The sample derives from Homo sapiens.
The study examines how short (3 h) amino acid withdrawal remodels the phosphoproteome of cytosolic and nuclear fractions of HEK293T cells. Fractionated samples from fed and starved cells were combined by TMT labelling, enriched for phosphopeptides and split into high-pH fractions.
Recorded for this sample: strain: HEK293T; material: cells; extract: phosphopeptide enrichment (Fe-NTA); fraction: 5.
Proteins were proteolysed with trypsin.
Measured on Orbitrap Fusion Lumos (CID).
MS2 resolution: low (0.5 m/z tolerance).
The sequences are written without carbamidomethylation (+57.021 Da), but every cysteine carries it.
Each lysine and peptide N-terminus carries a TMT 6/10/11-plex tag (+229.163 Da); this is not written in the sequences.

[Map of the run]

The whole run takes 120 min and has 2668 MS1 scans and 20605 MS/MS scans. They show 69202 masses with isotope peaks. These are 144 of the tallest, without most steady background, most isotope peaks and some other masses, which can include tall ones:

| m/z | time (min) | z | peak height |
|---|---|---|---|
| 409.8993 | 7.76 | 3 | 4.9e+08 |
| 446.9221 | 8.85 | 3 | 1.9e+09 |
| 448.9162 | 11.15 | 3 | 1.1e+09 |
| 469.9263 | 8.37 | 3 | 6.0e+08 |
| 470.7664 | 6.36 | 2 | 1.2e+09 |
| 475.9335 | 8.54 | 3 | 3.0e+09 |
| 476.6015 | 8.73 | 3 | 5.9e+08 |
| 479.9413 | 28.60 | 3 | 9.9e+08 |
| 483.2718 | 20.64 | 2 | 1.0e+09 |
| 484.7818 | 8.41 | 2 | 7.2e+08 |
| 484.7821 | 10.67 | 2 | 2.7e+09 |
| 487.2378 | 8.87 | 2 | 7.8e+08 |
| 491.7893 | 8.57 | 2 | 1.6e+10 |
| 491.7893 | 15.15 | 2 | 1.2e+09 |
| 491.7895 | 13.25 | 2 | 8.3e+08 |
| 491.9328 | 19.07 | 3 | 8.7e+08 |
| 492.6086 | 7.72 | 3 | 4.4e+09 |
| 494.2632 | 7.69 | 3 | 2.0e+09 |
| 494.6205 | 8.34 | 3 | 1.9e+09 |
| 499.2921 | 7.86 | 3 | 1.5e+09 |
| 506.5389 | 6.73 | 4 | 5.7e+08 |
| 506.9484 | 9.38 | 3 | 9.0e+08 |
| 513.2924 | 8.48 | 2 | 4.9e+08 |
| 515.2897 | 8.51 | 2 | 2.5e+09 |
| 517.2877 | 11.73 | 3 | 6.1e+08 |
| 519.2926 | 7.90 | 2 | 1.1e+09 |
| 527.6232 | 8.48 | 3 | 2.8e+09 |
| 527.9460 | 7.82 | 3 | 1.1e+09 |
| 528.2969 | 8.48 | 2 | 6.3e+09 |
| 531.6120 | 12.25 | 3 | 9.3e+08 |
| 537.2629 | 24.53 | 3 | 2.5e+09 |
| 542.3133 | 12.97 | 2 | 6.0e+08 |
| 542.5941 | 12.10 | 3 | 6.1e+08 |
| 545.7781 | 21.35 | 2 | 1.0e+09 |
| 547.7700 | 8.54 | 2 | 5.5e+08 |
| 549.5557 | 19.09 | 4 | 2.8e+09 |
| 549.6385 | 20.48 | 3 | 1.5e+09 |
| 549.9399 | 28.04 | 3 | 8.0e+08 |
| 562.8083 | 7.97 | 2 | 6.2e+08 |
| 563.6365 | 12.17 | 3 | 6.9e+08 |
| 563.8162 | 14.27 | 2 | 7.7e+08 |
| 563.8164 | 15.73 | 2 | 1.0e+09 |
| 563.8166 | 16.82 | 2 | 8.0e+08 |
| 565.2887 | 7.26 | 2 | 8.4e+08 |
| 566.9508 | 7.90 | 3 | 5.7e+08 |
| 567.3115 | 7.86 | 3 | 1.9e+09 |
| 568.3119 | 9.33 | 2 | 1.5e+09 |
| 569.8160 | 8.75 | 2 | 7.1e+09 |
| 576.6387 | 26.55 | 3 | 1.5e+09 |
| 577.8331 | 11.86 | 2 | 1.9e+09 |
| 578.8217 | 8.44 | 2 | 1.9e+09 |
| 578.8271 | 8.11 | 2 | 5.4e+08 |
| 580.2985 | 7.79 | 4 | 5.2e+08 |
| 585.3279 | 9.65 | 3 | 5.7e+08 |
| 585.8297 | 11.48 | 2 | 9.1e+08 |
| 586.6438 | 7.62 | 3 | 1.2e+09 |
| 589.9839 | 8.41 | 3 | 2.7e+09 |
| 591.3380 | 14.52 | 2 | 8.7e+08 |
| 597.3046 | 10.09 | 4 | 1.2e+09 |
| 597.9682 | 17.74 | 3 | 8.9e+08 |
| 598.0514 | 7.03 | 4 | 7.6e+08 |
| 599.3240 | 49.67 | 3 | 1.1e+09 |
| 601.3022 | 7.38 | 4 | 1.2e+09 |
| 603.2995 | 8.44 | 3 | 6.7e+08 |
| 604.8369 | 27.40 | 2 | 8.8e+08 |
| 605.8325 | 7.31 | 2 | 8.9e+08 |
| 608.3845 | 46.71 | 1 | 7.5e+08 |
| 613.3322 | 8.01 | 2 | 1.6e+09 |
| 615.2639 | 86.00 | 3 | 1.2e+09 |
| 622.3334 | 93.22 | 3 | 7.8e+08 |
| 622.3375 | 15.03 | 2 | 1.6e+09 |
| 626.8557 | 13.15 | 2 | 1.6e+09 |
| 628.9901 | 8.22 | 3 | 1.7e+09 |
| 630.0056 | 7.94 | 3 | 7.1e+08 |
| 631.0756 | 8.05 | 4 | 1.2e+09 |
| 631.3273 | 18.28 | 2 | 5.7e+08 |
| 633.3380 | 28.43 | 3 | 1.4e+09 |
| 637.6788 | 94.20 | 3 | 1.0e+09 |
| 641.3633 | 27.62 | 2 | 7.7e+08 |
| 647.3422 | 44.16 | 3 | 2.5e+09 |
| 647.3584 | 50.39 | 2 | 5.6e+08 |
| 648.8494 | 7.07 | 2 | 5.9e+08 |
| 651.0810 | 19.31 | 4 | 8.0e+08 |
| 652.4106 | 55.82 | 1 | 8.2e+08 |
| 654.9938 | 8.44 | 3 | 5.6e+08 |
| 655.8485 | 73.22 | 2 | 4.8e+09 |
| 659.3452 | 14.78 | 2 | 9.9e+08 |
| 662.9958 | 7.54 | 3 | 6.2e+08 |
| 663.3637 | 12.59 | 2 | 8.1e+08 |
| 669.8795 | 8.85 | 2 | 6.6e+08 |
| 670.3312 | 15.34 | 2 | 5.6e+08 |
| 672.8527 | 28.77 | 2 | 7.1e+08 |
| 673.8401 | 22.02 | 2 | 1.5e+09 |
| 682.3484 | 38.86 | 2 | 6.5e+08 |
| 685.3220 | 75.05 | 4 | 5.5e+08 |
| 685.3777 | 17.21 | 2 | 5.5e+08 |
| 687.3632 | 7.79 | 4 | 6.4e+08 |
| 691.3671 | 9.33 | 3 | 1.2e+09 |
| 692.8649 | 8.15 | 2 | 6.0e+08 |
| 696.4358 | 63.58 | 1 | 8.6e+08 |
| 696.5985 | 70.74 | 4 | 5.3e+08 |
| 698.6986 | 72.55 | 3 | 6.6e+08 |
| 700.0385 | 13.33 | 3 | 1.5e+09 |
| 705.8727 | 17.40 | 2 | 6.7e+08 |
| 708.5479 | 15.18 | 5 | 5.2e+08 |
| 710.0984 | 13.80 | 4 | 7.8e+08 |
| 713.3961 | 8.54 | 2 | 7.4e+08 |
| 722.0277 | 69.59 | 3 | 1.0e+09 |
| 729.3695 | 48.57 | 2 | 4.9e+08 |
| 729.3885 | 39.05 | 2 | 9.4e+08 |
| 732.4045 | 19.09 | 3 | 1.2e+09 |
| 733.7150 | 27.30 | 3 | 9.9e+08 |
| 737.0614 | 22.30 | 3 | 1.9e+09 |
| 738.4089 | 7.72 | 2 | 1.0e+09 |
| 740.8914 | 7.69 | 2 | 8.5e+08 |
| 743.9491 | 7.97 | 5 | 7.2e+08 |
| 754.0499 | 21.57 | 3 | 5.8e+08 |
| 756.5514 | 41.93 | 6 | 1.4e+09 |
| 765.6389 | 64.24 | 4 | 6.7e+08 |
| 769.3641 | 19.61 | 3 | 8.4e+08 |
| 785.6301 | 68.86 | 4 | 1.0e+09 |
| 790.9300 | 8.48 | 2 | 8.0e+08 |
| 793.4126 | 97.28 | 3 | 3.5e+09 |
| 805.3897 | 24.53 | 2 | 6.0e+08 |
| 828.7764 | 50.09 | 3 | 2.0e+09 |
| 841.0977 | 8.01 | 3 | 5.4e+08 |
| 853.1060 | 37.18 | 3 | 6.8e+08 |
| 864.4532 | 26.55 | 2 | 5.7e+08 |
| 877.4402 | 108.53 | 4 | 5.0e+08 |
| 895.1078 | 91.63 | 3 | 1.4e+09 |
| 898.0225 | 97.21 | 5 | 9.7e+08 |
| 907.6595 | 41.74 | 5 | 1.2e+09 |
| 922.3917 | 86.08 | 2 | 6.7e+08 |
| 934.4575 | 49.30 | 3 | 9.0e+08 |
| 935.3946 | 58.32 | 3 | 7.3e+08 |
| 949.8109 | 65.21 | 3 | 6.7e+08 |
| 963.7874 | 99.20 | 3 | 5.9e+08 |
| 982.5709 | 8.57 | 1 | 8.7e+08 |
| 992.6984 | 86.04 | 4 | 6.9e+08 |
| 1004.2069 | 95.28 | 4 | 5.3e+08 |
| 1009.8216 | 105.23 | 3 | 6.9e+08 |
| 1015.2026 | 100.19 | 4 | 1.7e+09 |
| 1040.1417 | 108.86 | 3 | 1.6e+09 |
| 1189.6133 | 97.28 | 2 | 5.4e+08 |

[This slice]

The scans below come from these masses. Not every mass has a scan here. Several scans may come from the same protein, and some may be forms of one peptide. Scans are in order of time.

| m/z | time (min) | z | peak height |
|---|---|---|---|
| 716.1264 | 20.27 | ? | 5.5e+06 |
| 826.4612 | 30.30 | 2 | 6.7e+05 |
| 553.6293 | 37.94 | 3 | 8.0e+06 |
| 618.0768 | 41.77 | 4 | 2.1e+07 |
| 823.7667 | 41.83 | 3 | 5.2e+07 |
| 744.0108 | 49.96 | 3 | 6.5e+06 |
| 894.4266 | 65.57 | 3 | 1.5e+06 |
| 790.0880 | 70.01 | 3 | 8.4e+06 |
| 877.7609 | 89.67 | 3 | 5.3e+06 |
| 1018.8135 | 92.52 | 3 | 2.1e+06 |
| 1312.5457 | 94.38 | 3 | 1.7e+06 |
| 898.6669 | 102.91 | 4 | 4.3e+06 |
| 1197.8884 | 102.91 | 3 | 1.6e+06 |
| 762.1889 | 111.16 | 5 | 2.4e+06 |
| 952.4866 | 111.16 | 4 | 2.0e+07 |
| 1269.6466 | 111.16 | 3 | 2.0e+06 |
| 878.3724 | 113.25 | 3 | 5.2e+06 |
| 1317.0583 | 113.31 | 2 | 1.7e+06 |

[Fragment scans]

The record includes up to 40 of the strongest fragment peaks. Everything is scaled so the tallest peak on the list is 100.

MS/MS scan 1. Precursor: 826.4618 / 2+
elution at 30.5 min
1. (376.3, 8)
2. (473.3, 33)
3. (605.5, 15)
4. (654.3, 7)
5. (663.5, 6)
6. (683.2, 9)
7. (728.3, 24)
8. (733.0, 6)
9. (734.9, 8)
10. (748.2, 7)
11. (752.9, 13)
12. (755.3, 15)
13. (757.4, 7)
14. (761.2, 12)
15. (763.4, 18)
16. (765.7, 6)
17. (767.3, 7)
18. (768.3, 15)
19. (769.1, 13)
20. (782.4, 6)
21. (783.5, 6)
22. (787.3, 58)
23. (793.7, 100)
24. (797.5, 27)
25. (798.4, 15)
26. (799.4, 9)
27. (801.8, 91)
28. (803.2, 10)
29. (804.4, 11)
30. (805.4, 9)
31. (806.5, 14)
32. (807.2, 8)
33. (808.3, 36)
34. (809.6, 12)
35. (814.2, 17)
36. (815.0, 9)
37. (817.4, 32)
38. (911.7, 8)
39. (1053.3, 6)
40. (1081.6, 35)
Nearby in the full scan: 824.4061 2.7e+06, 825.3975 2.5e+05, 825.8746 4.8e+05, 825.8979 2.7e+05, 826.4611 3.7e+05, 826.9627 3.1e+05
Proposed peptide: DRPSLTVT[Phospho]PK
Assignment confidence: 0.90
Alternatives: DRPSLT[Phospho]VTPK (0.05)
These differ only in where the modification sits.
Labelled peaks (top candidate):
1. (376.3, 8) y1
2. (473.3, 33) y2 or a2
3. (605.5, 15) y9-98^2+
4. (654.3, 7) y3
5. (663.5, 6) none
6. (683.2, 9) none
7. (728.3, 24) none
8. (733.0, 6) none
9. (734.9, 8) none
10. (748.2, 7) none
11. (752.9, 13) none
12. (755.3, 15) none
13. (757.4, 7) none
14. (761.2, 12) none
15. (763.4, 18) none
16. (765.7, 6) none
17. (767.3, 7) none
18. (768.3, 15) none
19. (769.1, 13) none
20. (782.4, 6) none
21. (783.5, 6) none
22. (787.3, 58) none
23. (793.7, 100) none
24. (797.5, 27) none
25. (798.4, 15) none
26. (799.4, 9) none
27. (801.8, 91) none
28. (803.2, 10) none
29. (804.4, 11) none
30. (805.4, 9) none
31. (806.5, 14) none
32. (807.2, 8) none
33. (808.3, 36) none
34. (809.6, 12) none
35. (814.2, 17) none
36. (815.0, 9) none
37. (817.4, 32) prec-18^2+
38. (911.7, 8) none
39. (1053.3, 6) none
40. (1081.6, 35) b8-98

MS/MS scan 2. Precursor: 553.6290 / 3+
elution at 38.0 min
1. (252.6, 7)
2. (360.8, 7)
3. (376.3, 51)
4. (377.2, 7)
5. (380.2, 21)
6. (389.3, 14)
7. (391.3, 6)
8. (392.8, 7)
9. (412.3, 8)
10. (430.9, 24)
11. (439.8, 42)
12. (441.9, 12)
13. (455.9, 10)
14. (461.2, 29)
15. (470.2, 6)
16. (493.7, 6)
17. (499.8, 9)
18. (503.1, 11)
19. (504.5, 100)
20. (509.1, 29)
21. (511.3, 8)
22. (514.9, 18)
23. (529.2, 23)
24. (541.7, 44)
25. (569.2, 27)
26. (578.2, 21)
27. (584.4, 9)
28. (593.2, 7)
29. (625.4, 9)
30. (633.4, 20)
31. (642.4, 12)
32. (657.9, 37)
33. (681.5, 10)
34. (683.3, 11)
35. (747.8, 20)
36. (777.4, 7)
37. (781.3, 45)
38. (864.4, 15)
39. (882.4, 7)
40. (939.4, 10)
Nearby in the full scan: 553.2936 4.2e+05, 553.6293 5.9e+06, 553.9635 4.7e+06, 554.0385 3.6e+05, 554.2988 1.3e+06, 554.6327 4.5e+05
Proposed peptide: SVS[Phospho]VVTGSEQK
Assignment confidence: 0.75
Alternatives: S[Phospho]VSVVTGSEQK (0.25)
These differ only in where the modification sits.
Labelled peaks (top candidate):
1. (252.6, 7) y2^2+
2. (360.8, 7) y4^2+
3. (376.3, 51) y1
4. (377.2, 7) y1 isotope
5. (380.2, 21) y5-18^2+
6. (389.3, 14) y5^2+
7. (391.3, 6) b5^2+
8. (392.8, 7) b6-98^2+
9. (412.3, 8) none
10. (430.9, 24) y6-18^2+
11. (439.8, 42) y6^2+
12. (441.9, 12) b6^2+
13. (455.9, 10) none
14. (461.2, 29) b7-18^2+
15. (470.2, 6) b7^2+
16. (493.7, 6) none
17. (499.8, 9) none
18. (503.1, 11) none
19. (504.5, 100) y2
20. (509.1, 29) none
21. (511.3, 8) none
22. (514.9, 18) none
23. (529.2, 23) b9-98^2+
24. (541.7, 44) none
25. (569.2, 27) none
26. (578.2, 21) b9^2+
27. (584.4, 9) b4-98
28. (593.2, 7) b10-98^2+
29. (625.4, 9) none
30. (633.4, 20) y3
31. (642.4, 12) b10^2+
32. (657.9, 37) none
33. (681.5, 10) none
34. (683.3, 11) none
35. (747.8, 20) none
36. (777.4, 7) y5
37. (781.3, 45) b5
38. (864.4, 15) b6-18
39. (882.4, 7) b6
40. (939.4, 10) b7

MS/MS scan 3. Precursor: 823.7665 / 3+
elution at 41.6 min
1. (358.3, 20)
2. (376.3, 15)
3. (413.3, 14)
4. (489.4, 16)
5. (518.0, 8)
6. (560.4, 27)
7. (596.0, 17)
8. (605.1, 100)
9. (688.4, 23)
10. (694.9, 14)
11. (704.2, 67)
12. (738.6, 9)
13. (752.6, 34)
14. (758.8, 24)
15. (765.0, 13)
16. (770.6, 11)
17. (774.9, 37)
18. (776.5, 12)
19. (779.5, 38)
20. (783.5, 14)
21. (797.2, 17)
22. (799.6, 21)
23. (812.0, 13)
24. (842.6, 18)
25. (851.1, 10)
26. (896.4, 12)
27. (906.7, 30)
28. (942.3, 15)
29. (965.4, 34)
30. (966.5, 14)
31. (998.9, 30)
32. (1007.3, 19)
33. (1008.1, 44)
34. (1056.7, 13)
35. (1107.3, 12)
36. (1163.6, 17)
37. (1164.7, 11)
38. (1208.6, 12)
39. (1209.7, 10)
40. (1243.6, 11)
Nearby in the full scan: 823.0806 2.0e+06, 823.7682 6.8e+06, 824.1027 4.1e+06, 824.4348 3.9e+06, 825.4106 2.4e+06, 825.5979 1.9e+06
Proposed peptide: QPAQELS[Phospho]PTPGGTAHQALK
Assignment confidence: 0.90
Alternatives: QPAQELSPT[Phospho]PGGTAHQALK (0.10)
These differ only in where the modification sits.
Labelled peaks (top candidate):
1. (358.3, 20) b1
2. (376.3, 15) y1
3. (413.3, 14) y5^2+
4. (489.4, 16) y2
5. (518.0, 8) none
6. (560.4, 27) y3
7. (596.0, 17) y10-18^2+
8. (605.1, 100) y10^2+
9. (688.4, 23) y4
10. (694.9, 14) y12-18^2+
11. (704.2, 67) y12^2+
12. (738.6, 9) b13-98^2+ or y13-98^2+
13. (752.6, 34) none
14. (758.8, 24) none
15. (765.0, 13) none
16. (770.6, 11) none
17. (774.9, 37) none
18. (776.5, 12) none
19. (779.5, 38) none
20. (783.5, 14) b5
21. (797.2, 17) none
22. (799.6, 21) none
23. (812.0, 13) none
24. (842.6, 18) b15-98^2+
25. (851.1, 10) none
26. (896.4, 12) b6 or y6
27. (906.7, 30) b16-98^2+
28. (942.3, 15) b17-98^2+
29. (965.4, 34) none
30. (966.5, 14) none
31. (998.9, 30) b18-98^2+ or y17-18^2+
32. (1007.3, 19) none
33. (1008.1, 44) y17^2+
34. (1056.7, 13) y18^2+
35. (1107.3, 12) none
36. (1163.6, 17) b9-98
37. (1164.7, 11) b9-98 isotope
38. (1208.6, 12) y10
39. (1209.7, 10) y10 isotope
40. (1243.6, 11) none

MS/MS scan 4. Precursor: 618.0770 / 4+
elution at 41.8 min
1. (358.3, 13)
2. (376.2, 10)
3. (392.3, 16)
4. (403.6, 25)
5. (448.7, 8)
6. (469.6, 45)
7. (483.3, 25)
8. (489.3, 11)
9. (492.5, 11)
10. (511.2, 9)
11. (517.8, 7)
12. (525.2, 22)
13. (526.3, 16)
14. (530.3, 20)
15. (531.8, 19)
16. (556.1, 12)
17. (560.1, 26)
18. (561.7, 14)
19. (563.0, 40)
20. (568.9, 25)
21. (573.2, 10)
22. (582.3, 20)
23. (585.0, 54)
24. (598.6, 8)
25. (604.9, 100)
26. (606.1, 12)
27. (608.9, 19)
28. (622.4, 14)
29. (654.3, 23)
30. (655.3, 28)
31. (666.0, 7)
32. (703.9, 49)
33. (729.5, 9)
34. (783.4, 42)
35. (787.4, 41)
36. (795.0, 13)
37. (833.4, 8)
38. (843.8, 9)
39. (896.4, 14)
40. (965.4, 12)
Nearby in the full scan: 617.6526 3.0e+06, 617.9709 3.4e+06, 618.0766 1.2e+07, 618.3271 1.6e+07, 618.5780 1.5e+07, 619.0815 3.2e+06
Same neutral mass as scan 3, in a different charge state and at about the same time. The peaks in common include scan 3's b5, y1, y2, y10^2+ and y12^2+.
Proposed peptide: QPAQELS[Phospho]PTPGGTAHQALK
Assignment confidence: 0.98
Labelled peaks:
1. (358.3, 13) b1 or y1-18
2. (376.2, 10) y1
3. (392.3, 16) none
4. (403.6, 25) none
5. (448.7, 8) none
6. (469.6, 45) y12^3+
7. (483.3, 25) none
8. (489.3, 11) y2
9. (492.5, 11) none
10. (511.2, 9) none
11. (517.8, 7) none
12. (525.2, 22) none
13. (526.3, 16) none
14. (530.3, 20) none
15. (531.8, 19) none
16. (556.1, 12) y9^2+
17. (560.1, 26) none
18. (561.7, 14) none
19. (563.0, 40) y14^3+
20. (568.9, 25) none
21. (573.2, 10) none
22. (582.3, 20) b9-98^2+
23. (585.0, 54) none
24. (598.6, 8) none
25. (604.9, 100) y10^2+
26. (606.1, 12) y15^3+
27. (608.9, 19) none
28. (622.4, 14) b9-18^2+
29. (654.3, 23) b4
30. (655.3, 28) y11^2+
31. (666.0, 7) none
32. (703.9, 49) y12^2+
33. (729.5, 9) none
34. (783.4, 42) b5
35. (787.4, 41) y13^2+ or b13^2+
36. (795.0, 13) y14-98^2+
37. (833.4, 8) none
38. (843.8, 9) y14^2+
39. (896.4, 14) y6 or b6
40. (965.4, 12) b7-98

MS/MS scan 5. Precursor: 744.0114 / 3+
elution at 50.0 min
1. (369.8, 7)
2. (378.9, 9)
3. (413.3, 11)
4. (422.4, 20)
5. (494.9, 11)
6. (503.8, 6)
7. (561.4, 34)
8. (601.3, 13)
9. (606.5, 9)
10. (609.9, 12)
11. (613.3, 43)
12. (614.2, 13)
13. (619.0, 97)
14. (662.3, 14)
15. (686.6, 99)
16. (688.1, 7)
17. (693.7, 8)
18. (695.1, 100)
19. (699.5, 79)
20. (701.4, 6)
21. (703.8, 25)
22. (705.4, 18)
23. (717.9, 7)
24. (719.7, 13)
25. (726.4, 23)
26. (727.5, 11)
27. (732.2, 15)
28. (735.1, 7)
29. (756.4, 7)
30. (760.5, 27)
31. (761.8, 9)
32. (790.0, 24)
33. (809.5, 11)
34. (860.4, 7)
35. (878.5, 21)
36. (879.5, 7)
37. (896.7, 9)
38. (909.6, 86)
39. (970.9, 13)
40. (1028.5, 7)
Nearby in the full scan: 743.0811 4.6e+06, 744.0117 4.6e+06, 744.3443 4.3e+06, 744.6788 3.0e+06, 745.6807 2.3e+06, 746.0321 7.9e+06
Proposed peptide: SQSSHSYDDST[Phospho]LPLIDR
Assignment confidence: 0.60
Alternatives: SQSSHSYDDS[Phospho]TLPLIDR (0.30)
These differ only in where the modification sits.
Labelled peaks (top candidate):
1. (369.8, 7) none
2. (378.9, 9) b5^2+
3. (413.3, 11) none
4. (422.4, 20) b6^2+
5. (494.9, 11) none
6. (503.8, 6) b7^2+
7. (561.4, 34) b8^2+
8. (601.3, 13) b4-18
9. (606.5, 9) none
10. (609.9, 12) b9-18^2+
11. (613.3, 43) y5
12. (614.2, 13) y5 isotope
13. (619.0, 97) b9^2+
14. (662.3, 14) b10^2+
15. (686.6, 99) none
16. (688.1, 7) none
17. (693.7, 8) none
18. (695.1, 100) none
19. (699.5, 79) none
20. (701.4, 6) none
21. (703.8, 25) b11-98^2+
22. (705.4, 18) none
23. (717.9, 7) none
24. (719.7, 13) none
25. (726.4, 23) y6
26. (727.5, 11) y6 isotope
27. (732.2, 15) none
28. (735.1, 7) none
29. (756.4, 7) b5
30. (760.5, 27) b12-98^2+
31. (761.8, 9) none
32. (790.0, 24) none
33. (809.5, 11) y7-98 or b12^2+
34. (860.4, 7) none
35. (878.5, 21) none
36. (879.5, 7) none
37. (896.7, 9) none
38. (909.6, 86) none
39. (970.9, 13) b15^2+
40. (1028.5, 7) b16^2+

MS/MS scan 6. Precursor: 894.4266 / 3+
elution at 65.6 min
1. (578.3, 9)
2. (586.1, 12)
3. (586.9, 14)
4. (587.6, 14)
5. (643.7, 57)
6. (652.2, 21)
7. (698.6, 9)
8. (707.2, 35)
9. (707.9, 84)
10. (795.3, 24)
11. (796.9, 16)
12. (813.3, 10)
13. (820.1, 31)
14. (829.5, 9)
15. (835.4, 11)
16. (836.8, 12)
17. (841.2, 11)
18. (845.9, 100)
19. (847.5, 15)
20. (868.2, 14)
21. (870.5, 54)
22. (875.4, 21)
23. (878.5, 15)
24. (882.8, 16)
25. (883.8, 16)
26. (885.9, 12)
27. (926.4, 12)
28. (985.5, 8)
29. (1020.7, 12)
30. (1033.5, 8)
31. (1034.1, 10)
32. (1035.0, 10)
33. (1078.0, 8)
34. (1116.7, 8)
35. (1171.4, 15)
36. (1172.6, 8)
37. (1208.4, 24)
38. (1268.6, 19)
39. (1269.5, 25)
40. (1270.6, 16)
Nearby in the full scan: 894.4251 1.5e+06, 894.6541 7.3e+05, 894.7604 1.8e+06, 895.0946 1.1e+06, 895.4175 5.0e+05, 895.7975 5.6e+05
Proposed peptide: LYHPDSTELQPASSLTSGS[Phospho]PER
Assignment confidence: 0.85
Alternatives: LYHPDSTELQPASSLTS[Phospho]GSPER (0.10)
These differ only in where the modification sits.
Labelled peaks (top candidate):
1. (578.3, 9) none
2. (586.1, 12) none
3. (586.9, 14) none
4. (587.6, 14) none
5. (643.7, 57) b9^2+
6. (652.2, 21) none
7. (698.6, 9) none
8. (707.2, 35) none
9. (707.9, 84) none
10. (795.3, 24) y7-18
11. (796.9, 16) none
12. (813.3, 10) y7
13. (820.1, 31) y15^2+
14. (829.5, 9) none
15. (835.4, 11) b13^2+
16. (836.8, 12) none
17. (841.2, 11) none
18. (845.9, 100) none
19. (847.5, 15) none
20. (868.2, 14) none
21. (870.5, 54) y16^2+
22. (875.4, 21) none
23. (878.5, 15) b14^2+
24. (882.8, 16) none
25. (883.8, 16) none
26. (885.9, 12) none
27. (926.4, 12) y8
28. (985.5, 8) b16^2+
29. (1020.7, 12) none
30. (1033.5, 8) none
31. (1034.1, 10) none
32. (1035.0, 10) none
33. (1078.0, 8) none
34. (1116.7, 8) none
35. (1171.4, 15) y11
36. (1172.6, 8) none
37. (1208.4, 24) none
38. (1268.6, 19) y12
39. (1269.5, 25) none
40. (1270.6, 16) none

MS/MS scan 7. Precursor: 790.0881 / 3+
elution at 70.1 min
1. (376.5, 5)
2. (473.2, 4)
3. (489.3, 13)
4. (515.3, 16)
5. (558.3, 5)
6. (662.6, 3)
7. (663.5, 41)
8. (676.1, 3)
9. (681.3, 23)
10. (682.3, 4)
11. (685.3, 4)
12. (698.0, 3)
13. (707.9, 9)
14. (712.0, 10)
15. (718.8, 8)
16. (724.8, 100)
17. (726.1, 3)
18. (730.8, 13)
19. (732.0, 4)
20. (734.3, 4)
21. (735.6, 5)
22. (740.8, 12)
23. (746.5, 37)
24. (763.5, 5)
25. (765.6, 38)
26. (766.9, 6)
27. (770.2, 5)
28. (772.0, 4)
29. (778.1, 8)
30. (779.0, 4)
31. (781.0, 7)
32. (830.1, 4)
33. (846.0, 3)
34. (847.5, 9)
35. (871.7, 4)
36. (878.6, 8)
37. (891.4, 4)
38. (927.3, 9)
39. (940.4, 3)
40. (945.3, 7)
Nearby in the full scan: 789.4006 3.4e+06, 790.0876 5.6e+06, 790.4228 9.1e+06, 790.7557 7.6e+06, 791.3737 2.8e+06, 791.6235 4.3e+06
Proposed peptide: GVEPS[Phospho]PS[Phospho]PIKPGDIK
Assignment confidence: 0.99
Labelled peaks:
1. (376.5, 5) none
2. (473.2, 4) none
3. (489.3, 13) y2
4. (515.3, 16) b3
5. (558.3, 5) none
6. (662.6, 3) none
7. (663.5, 41) y8^2+
8. (676.1, 3) none
9. (681.3, 23) b5-98
10. (682.3, 4) b5-98 isotope
11. (685.3, 4) none
12. (698.0, 3) y9-98^2+
13. (707.9, 9) none
14. (712.0, 10) none
15. (718.8, 8) none
16. (724.8, 100) none
17. (726.1, 3) none
18. (730.8, 13) none
19. (732.0, 4) none
20. (734.3, 4) none
21. (735.6, 5) none
22. (740.8, 12) none
23. (746.5, 37) y10-98^2+ or y9^2+
24. (763.5, 5) none
25. (765.6, 38) none
26. (766.9, 6) none
27. (770.2, 5) none
28. (772.0, 4) none
29. (778.1, 8) none
30. (779.0, 4) none
31. (781.0, 7) none
32. (830.1, 4) y11-98^2+
33. (846.0, 3) none
34. (847.5, 9) none
35. (871.7, 4) none
36. (878.6, 8) y12-98^2+
37. (891.4, 4) b13-98^2+
38. (927.3, 9) y12^2+
39. (940.4, 3) b13^2+
40. (945.3, 7) none

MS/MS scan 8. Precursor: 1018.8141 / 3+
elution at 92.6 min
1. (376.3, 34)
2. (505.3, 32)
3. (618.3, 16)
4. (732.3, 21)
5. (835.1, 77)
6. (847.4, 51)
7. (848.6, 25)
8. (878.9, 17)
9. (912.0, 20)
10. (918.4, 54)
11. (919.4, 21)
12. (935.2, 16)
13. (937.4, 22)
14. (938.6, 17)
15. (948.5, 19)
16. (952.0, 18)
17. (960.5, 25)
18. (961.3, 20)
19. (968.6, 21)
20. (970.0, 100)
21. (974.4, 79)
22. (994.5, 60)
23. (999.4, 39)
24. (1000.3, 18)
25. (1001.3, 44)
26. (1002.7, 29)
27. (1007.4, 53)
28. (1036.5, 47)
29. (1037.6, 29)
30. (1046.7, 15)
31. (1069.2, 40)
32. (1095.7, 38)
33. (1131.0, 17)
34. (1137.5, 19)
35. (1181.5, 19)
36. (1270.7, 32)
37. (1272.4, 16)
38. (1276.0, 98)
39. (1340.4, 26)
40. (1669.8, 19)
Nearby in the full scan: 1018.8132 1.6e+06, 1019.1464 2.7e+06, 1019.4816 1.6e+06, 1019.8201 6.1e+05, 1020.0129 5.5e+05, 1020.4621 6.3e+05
Proposed peptide: YAWASEVTTEDDASS[Phospho]LTADNLEK
Assignment confidence: 0.50
Alternatives: YAWASEVTTEDDAS[Phospho]SLTADNLEK (0.25); YAWASEVTTEDDASSLT[Phospho]ADNLEK (0.10)
These differ only in where the modification sits.
Labelled peaks (top candidate):
1. (376.3, 34) y1
2. (505.3, 32) y2
3. (618.3, 16) y3
4. (732.3, 21) y4
5. (835.1, 77) b13^2+
6. (847.4, 51) y5
7. (848.6, 25) y5 isotope
8. (878.9, 17) none
9. (912.0, 20) none
10. (918.4, 54) y6
11. (919.4, 21) none
12. (935.2, 16) none
13. (937.4, 22) b6
14. (938.6, 17) none
15. (948.5, 19) none
16. (952.0, 18) none
17. (960.5, 25) none
18. (961.3, 20) none
19. (968.6, 21) none
20. (970.0, 100) none
21. (974.4, 79) none
22. (994.5, 60) none
23. (999.4, 39) none
24. (1000.3, 18) none
25. (1001.3, 44) none
26. (1002.7, 29) none
27. (1007.4, 53) none
28. (1036.5, 47) b7
29. (1037.6, 29) b7 isotope
30. (1046.7, 15) none
31. (1069.2, 40) b17^2+
32. (1095.7, 38) b18-18^2+
33. (1131.0, 17) none
34. (1137.5, 19) b8
35. (1181.5, 19) none
36. (1270.7, 32) none
37. (1272.4, 16) none
38. (1276.0, 98) b21^2+
39. (1340.4, 26) b22^2+
40. (1669.8, 19) none

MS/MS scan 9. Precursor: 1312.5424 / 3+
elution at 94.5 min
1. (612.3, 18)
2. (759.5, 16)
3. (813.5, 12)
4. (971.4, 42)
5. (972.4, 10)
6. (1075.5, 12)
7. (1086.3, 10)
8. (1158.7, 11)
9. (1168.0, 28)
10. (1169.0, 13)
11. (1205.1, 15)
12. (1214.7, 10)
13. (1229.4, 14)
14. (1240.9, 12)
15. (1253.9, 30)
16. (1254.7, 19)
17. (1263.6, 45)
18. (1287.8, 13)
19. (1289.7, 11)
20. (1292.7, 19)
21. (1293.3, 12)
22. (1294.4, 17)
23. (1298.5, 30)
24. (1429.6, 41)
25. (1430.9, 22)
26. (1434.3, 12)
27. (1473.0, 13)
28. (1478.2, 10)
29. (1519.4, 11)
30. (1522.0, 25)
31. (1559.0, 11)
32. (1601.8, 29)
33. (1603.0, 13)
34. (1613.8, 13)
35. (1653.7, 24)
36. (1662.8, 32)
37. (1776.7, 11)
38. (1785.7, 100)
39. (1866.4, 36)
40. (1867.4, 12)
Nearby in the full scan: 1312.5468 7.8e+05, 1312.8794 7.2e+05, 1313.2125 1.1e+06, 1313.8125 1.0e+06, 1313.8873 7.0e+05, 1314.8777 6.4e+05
Proposed peptide: FFNSSGSSDASIGDPSQS[Phospho]DDPDDPDDPDFPGSPVR
Assignment confidence: 0.50
Alternatives: FFNSSGSSDASIGDPS[Phospho]QSDDPDDPDDPDFPGSPVR (0.35)
These differ only in where the modification sits.
Labelled peaks (top candidate):
1. (612.3, 18) y6
2. (759.5, 16) y7
3. (813.5, 12) y15^2+
4. (971.4, 42) y9
5. (972.4, 10) y9 isotope
6. (1075.5, 12) none
7. (1086.3, 10) y10
8. (1158.7, 11) none
9. (1168.0, 28) y21^2+
10. (1169.0, 13) none
11. (1205.1, 15) none
12. (1214.7, 10) none
13. (1229.4, 14) b10
14. (1240.9, 12) none
15. (1253.9, 30) y23^2+
16. (1254.7, 19) none
17. (1263.6, 45) none
18. (1287.8, 13) none
19. (1289.7, 11) none
20. (1292.7, 19) none
21. (1293.3, 12) none
22. (1294.4, 17) none
23. (1298.5, 30) y12
24. (1429.6, 41) b12
25. (1430.9, 22) none
26. (1434.3, 12) b26-98^2+
27. (1473.0, 13) none
28. (1478.2, 10) none
29. (1519.4, 11) none
30. (1522.0, 25) none
31. (1559.0, 11) none
32. (1601.8, 29) b14
33. (1603.0, 13) b14 isotope
34. (1613.8, 13) b29-98^2+
35. (1653.7, 24) b29-18^2+
36. (1662.8, 32) b29^2+
37. (1776.7, 11) none
38. (1785.7, 100) b16
39. (1866.4, 36) none
40. (1867.4, 12) none

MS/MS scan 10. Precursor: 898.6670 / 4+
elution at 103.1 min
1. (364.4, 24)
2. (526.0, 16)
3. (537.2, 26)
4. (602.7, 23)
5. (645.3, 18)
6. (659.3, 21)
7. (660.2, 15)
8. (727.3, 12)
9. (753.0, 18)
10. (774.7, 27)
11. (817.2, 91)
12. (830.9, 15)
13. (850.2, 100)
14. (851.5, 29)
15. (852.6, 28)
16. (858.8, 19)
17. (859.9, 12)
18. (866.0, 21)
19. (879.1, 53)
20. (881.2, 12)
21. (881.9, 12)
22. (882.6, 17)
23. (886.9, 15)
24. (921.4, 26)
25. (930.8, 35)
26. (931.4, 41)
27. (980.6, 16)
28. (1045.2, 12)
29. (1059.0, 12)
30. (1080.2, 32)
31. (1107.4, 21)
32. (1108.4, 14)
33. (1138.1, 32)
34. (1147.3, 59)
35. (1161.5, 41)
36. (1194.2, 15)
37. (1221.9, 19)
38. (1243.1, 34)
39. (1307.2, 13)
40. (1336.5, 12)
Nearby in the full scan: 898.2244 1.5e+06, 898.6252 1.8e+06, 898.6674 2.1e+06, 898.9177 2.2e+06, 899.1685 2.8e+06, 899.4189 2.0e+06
Proposed peptide: LRSY[Phospho]EDMIGEEVPSDQYYWAPLAQHER
Assignment confidence: 0.90
Alternatives: LRS[Phospho]YEDMIGEEVPSDQYYWAPLAQHER (0.10)
These differ only in where the modification sits.
Labelled peaks (top candidate):
1. (364.4, 24) none
2. (526.0, 16) none
3. (537.2, 26) b6^2+
4. (602.7, 23) b7^2+
5. (645.3, 18) none
6. (659.3, 21) b8^2+
7. (660.2, 15) none
8. (727.3, 12) none
9. (753.0, 18) none
10. (774.7, 27) none
11. (817.2, 91) b11^2+
12. (830.9, 15) none
13. (850.2, 100) y7
14. (851.5, 29) none
15. (852.6, 28) none
16. (858.8, 19) none
17. (859.9, 12) none
18. (866.0, 21) none
19. (879.1, 53) none
20. (881.2, 12) none
21. (881.9, 12) none
22. (882.6, 17) y14^2+
23. (886.9, 15) none
24. (921.4, 26) y8
25. (930.8, 35) none
26. (931.4, 41) y15^2+
27. (980.6, 16) y16^2+
28. (1045.2, 12) y17^2+ or a6
29. (1059.0, 12) none
30. (1080.2, 32) b16^2+
31. (1107.4, 21) y9
32. (1108.4, 14) y9 isotope
33. (1138.1, 32) y19^2+
34. (1147.3, 59) none
35. (1161.5, 41) b17^2+
36. (1194.2, 15) y20^2+
37. (1221.9, 19) none
38. (1243.1, 34) b18^2+
39. (1307.2, 13) none
40. (1336.5, 12) b19^2+

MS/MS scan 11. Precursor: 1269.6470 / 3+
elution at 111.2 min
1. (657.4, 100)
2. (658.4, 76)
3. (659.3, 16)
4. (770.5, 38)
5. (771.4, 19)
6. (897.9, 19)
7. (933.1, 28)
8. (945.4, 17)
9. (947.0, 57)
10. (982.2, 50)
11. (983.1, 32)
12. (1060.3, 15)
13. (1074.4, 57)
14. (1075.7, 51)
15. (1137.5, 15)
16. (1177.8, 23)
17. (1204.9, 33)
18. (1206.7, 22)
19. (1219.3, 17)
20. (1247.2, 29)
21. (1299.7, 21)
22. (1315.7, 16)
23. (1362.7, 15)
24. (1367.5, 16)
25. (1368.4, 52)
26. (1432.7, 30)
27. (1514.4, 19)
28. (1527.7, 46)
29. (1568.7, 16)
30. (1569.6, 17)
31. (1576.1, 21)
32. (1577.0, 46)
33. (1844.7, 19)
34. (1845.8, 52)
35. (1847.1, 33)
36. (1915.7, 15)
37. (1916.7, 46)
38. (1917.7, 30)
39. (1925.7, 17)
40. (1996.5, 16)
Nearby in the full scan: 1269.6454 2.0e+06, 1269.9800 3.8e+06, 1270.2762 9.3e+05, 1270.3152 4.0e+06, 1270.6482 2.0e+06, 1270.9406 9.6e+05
Proposed peptide: SEAEDLAEPLSSTEGVAPLS[Phospho]QAPS[Phospho]PLAIPAIK
Assignment confidence: 0.85
Labelled peaks:
1. (657.4, 100) y4
2. (658.4, 76) none
3. (659.3, 16) none
4. (770.5, 38) y5
5. (771.4, 19) y5 isotope
6. (897.9, 19) y14^2+ or y15-98^2+
7. (933.1, 28) y16-98^2+
8. (945.4, 17) b7
9. (947.0, 57) none
10. (982.2, 50) y16^2+
11. (983.1, 32) none
12. (1060.3, 15) y18^2+
13. (1074.4, 57) b8
14. (1075.7, 51) y19-98^2+
15. (1137.5, 15) none
16. (1177.8, 23) none
17. (1204.9, 33) none
18. (1206.7, 22) none
19. (1219.3, 17) none
20. (1247.2, 29) none
21. (1299.7, 21) none
22. (1315.7, 16) y10
23. (1362.7, 15) none
24. (1367.5, 16) y24^2+
25. (1368.4, 52) none
26. (1432.7, 30) none
27. (1514.4, 19) none
28. (1527.7, 46) none
29. (1568.7, 16) none
30. (1569.6, 17) none
31. (1576.1, 21) b28^2+
32. (1577.0, 46) none
33. (1844.7, 19) b16
34. (1845.8, 52) none
35. (1847.1, 33) none
36. (1915.7, 15) b17
37. (1916.7, 46) none
38. (1917.7, 30) none
39. (1925.7, 17) none
40. (1996.5, 16) none

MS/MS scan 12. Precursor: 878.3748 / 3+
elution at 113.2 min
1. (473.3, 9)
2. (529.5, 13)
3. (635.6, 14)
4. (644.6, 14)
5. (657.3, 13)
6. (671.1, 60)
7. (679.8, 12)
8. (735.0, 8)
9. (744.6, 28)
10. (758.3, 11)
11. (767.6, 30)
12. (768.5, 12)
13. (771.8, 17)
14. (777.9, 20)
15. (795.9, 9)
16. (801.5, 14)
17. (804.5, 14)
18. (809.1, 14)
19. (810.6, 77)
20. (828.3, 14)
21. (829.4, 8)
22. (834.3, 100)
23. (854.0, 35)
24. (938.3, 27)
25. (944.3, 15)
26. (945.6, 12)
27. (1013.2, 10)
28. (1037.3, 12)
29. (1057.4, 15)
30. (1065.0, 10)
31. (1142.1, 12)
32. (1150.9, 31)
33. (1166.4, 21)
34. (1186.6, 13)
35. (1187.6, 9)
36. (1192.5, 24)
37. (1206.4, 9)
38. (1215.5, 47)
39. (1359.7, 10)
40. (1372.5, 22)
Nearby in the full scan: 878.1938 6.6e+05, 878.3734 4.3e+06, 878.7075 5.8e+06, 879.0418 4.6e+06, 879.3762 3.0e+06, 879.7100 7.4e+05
Proposed peptide: QWLTWLETAEEEES[Phospho]EEEAD
Assignment confidence: 0.85
Labelled peaks:
1. (473.3, 9) none
2. (529.5, 13) none
3. (635.6, 14) none
4. (644.6, 14) none
5. (657.3, 13) b3
6. (671.1, 60) b9-18^2+
7. (679.8, 12) b9^2+
8. (735.0, 8) none
9. (744.6, 28) b10^2+
10. (758.3, 11) b4
11. (767.6, 30) none
12. (768.5, 12) none
13. (771.8, 17) none
14. (777.9, 20) none
15. (795.9, 9) none
16. (801.5, 14) none
17. (804.5, 14) none
18. (809.1, 14) b11^2+
19. (810.6, 77) none
20. (828.3, 14) none
21. (829.4, 8) none
22. (834.3, 100) none
23. (854.0, 35) none
24. (938.3, 27) none
25. (944.3, 15) b5
26. (945.6, 12) none
27. (1013.2, 10) none
28. (1037.3, 12) none
29. (1057.4, 15) b6
30. (1065.0, 10) none
31. (1142.1, 12) none
32. (1150.9, 31) b16^2+
33. (1166.4, 21) b17-98^2+
34. (1186.6, 13) b7
35. (1187.6, 9) b7 isotope
36. (1192.5, 24) none
37. (1206.4, 9) none
38. (1215.5, 47) b17^2+
39. (1359.7, 10) none
40. (1372.5, 22) none

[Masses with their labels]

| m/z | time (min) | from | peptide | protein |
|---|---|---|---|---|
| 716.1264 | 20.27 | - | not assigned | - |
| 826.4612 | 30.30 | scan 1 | DRPSLTVT[Phospho]PK (site uncertain) | HASPIN |
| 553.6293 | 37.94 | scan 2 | SVS[Phospho]VVTGSEQK (site uncertain) | CEP131 |
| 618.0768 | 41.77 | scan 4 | QPAQELS[Phospho]PTPGGTAHQALK | CEP131 |
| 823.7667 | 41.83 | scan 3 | QPAQELS[Phospho]PTPGGTAHQALK (site uncertain) | CEP131 |
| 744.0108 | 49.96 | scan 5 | SQSSHSYDDST[Phospho]LPLIDR (site uncertain) | CTNND1 |
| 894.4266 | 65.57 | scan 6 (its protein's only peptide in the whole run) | LYHPDSTELQPASSLTSGS[Phospho]PER (site uncertain) | LRIG1 (rests on one peptide) |
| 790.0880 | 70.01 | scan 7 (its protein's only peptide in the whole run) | GVEPS[Phospho]PS[Phospho]PIKPGDIK | UFD1 (rests on one peptide) |
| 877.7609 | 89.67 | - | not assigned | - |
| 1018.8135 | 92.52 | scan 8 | YAWASEVTTEDDASS[Phospho]LTADNLEK (site uncertain) | CEP131 |
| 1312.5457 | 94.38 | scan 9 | FFNSSGSSDASIGDPSQS[Phospho]DDPDDPDDPDFPGSPVR (site uncertain) | HASPIN |
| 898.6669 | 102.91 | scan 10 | LRSY[Phospho]EDMIGEEVPSDQYYWAPLAQHER (site uncertain) | CTNND1 |
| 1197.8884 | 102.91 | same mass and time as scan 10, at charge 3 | LRSY[Phospho]EDMIGEEVPSDQYYWAPLAQHER (site uncertain) | CTNND1 |
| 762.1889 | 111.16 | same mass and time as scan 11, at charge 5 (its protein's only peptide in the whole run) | SEAEDLAEPLSSTEGVAPLS[Phospho]QAPS[Phospho]PLAIPAIK | NFRKB (rests on one peptide) |
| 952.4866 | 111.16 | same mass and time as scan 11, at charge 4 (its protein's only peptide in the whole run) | SEAEDLAEPLSSTEGVAPLS[Phospho]QAPS[Phospho]PLAIPAIK | NFRKB (rests on one peptide) |
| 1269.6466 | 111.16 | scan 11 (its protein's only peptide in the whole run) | SEAEDLAEPLSSTEGVAPLS[Phospho]QAPS[Phospho]PLAIPAIK | NFRKB (rests on one peptide) |
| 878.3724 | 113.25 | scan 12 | QWLTWLETAEEEES[Phospho]EEEAD | EIF4G2 |
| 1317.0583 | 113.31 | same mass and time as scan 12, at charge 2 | QWLTWLETAEEEES[Phospho]EEEAD | EIF4G2 |

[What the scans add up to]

- Scans 1 and 9: 2 peptides of Serine/threonine-protein kinase haspin (HASPIN, Q8TF76). These scans cover residues 43-77 and 90-99 of its 798 residues.
- Scans 2, 3, 4 and 8: 3 peptides of Centrosomal protein of 131 kDa (CEP131, Q9UPN4). These scans cover residues 45-55, 375-393 and 485-507 of its 1083 residues.
- Scans 5 and 10: 2 peptides of Catenin delta-1 (CTNND1, O60716). These scans cover residues 318-344 and 859-875 of its 968 residues.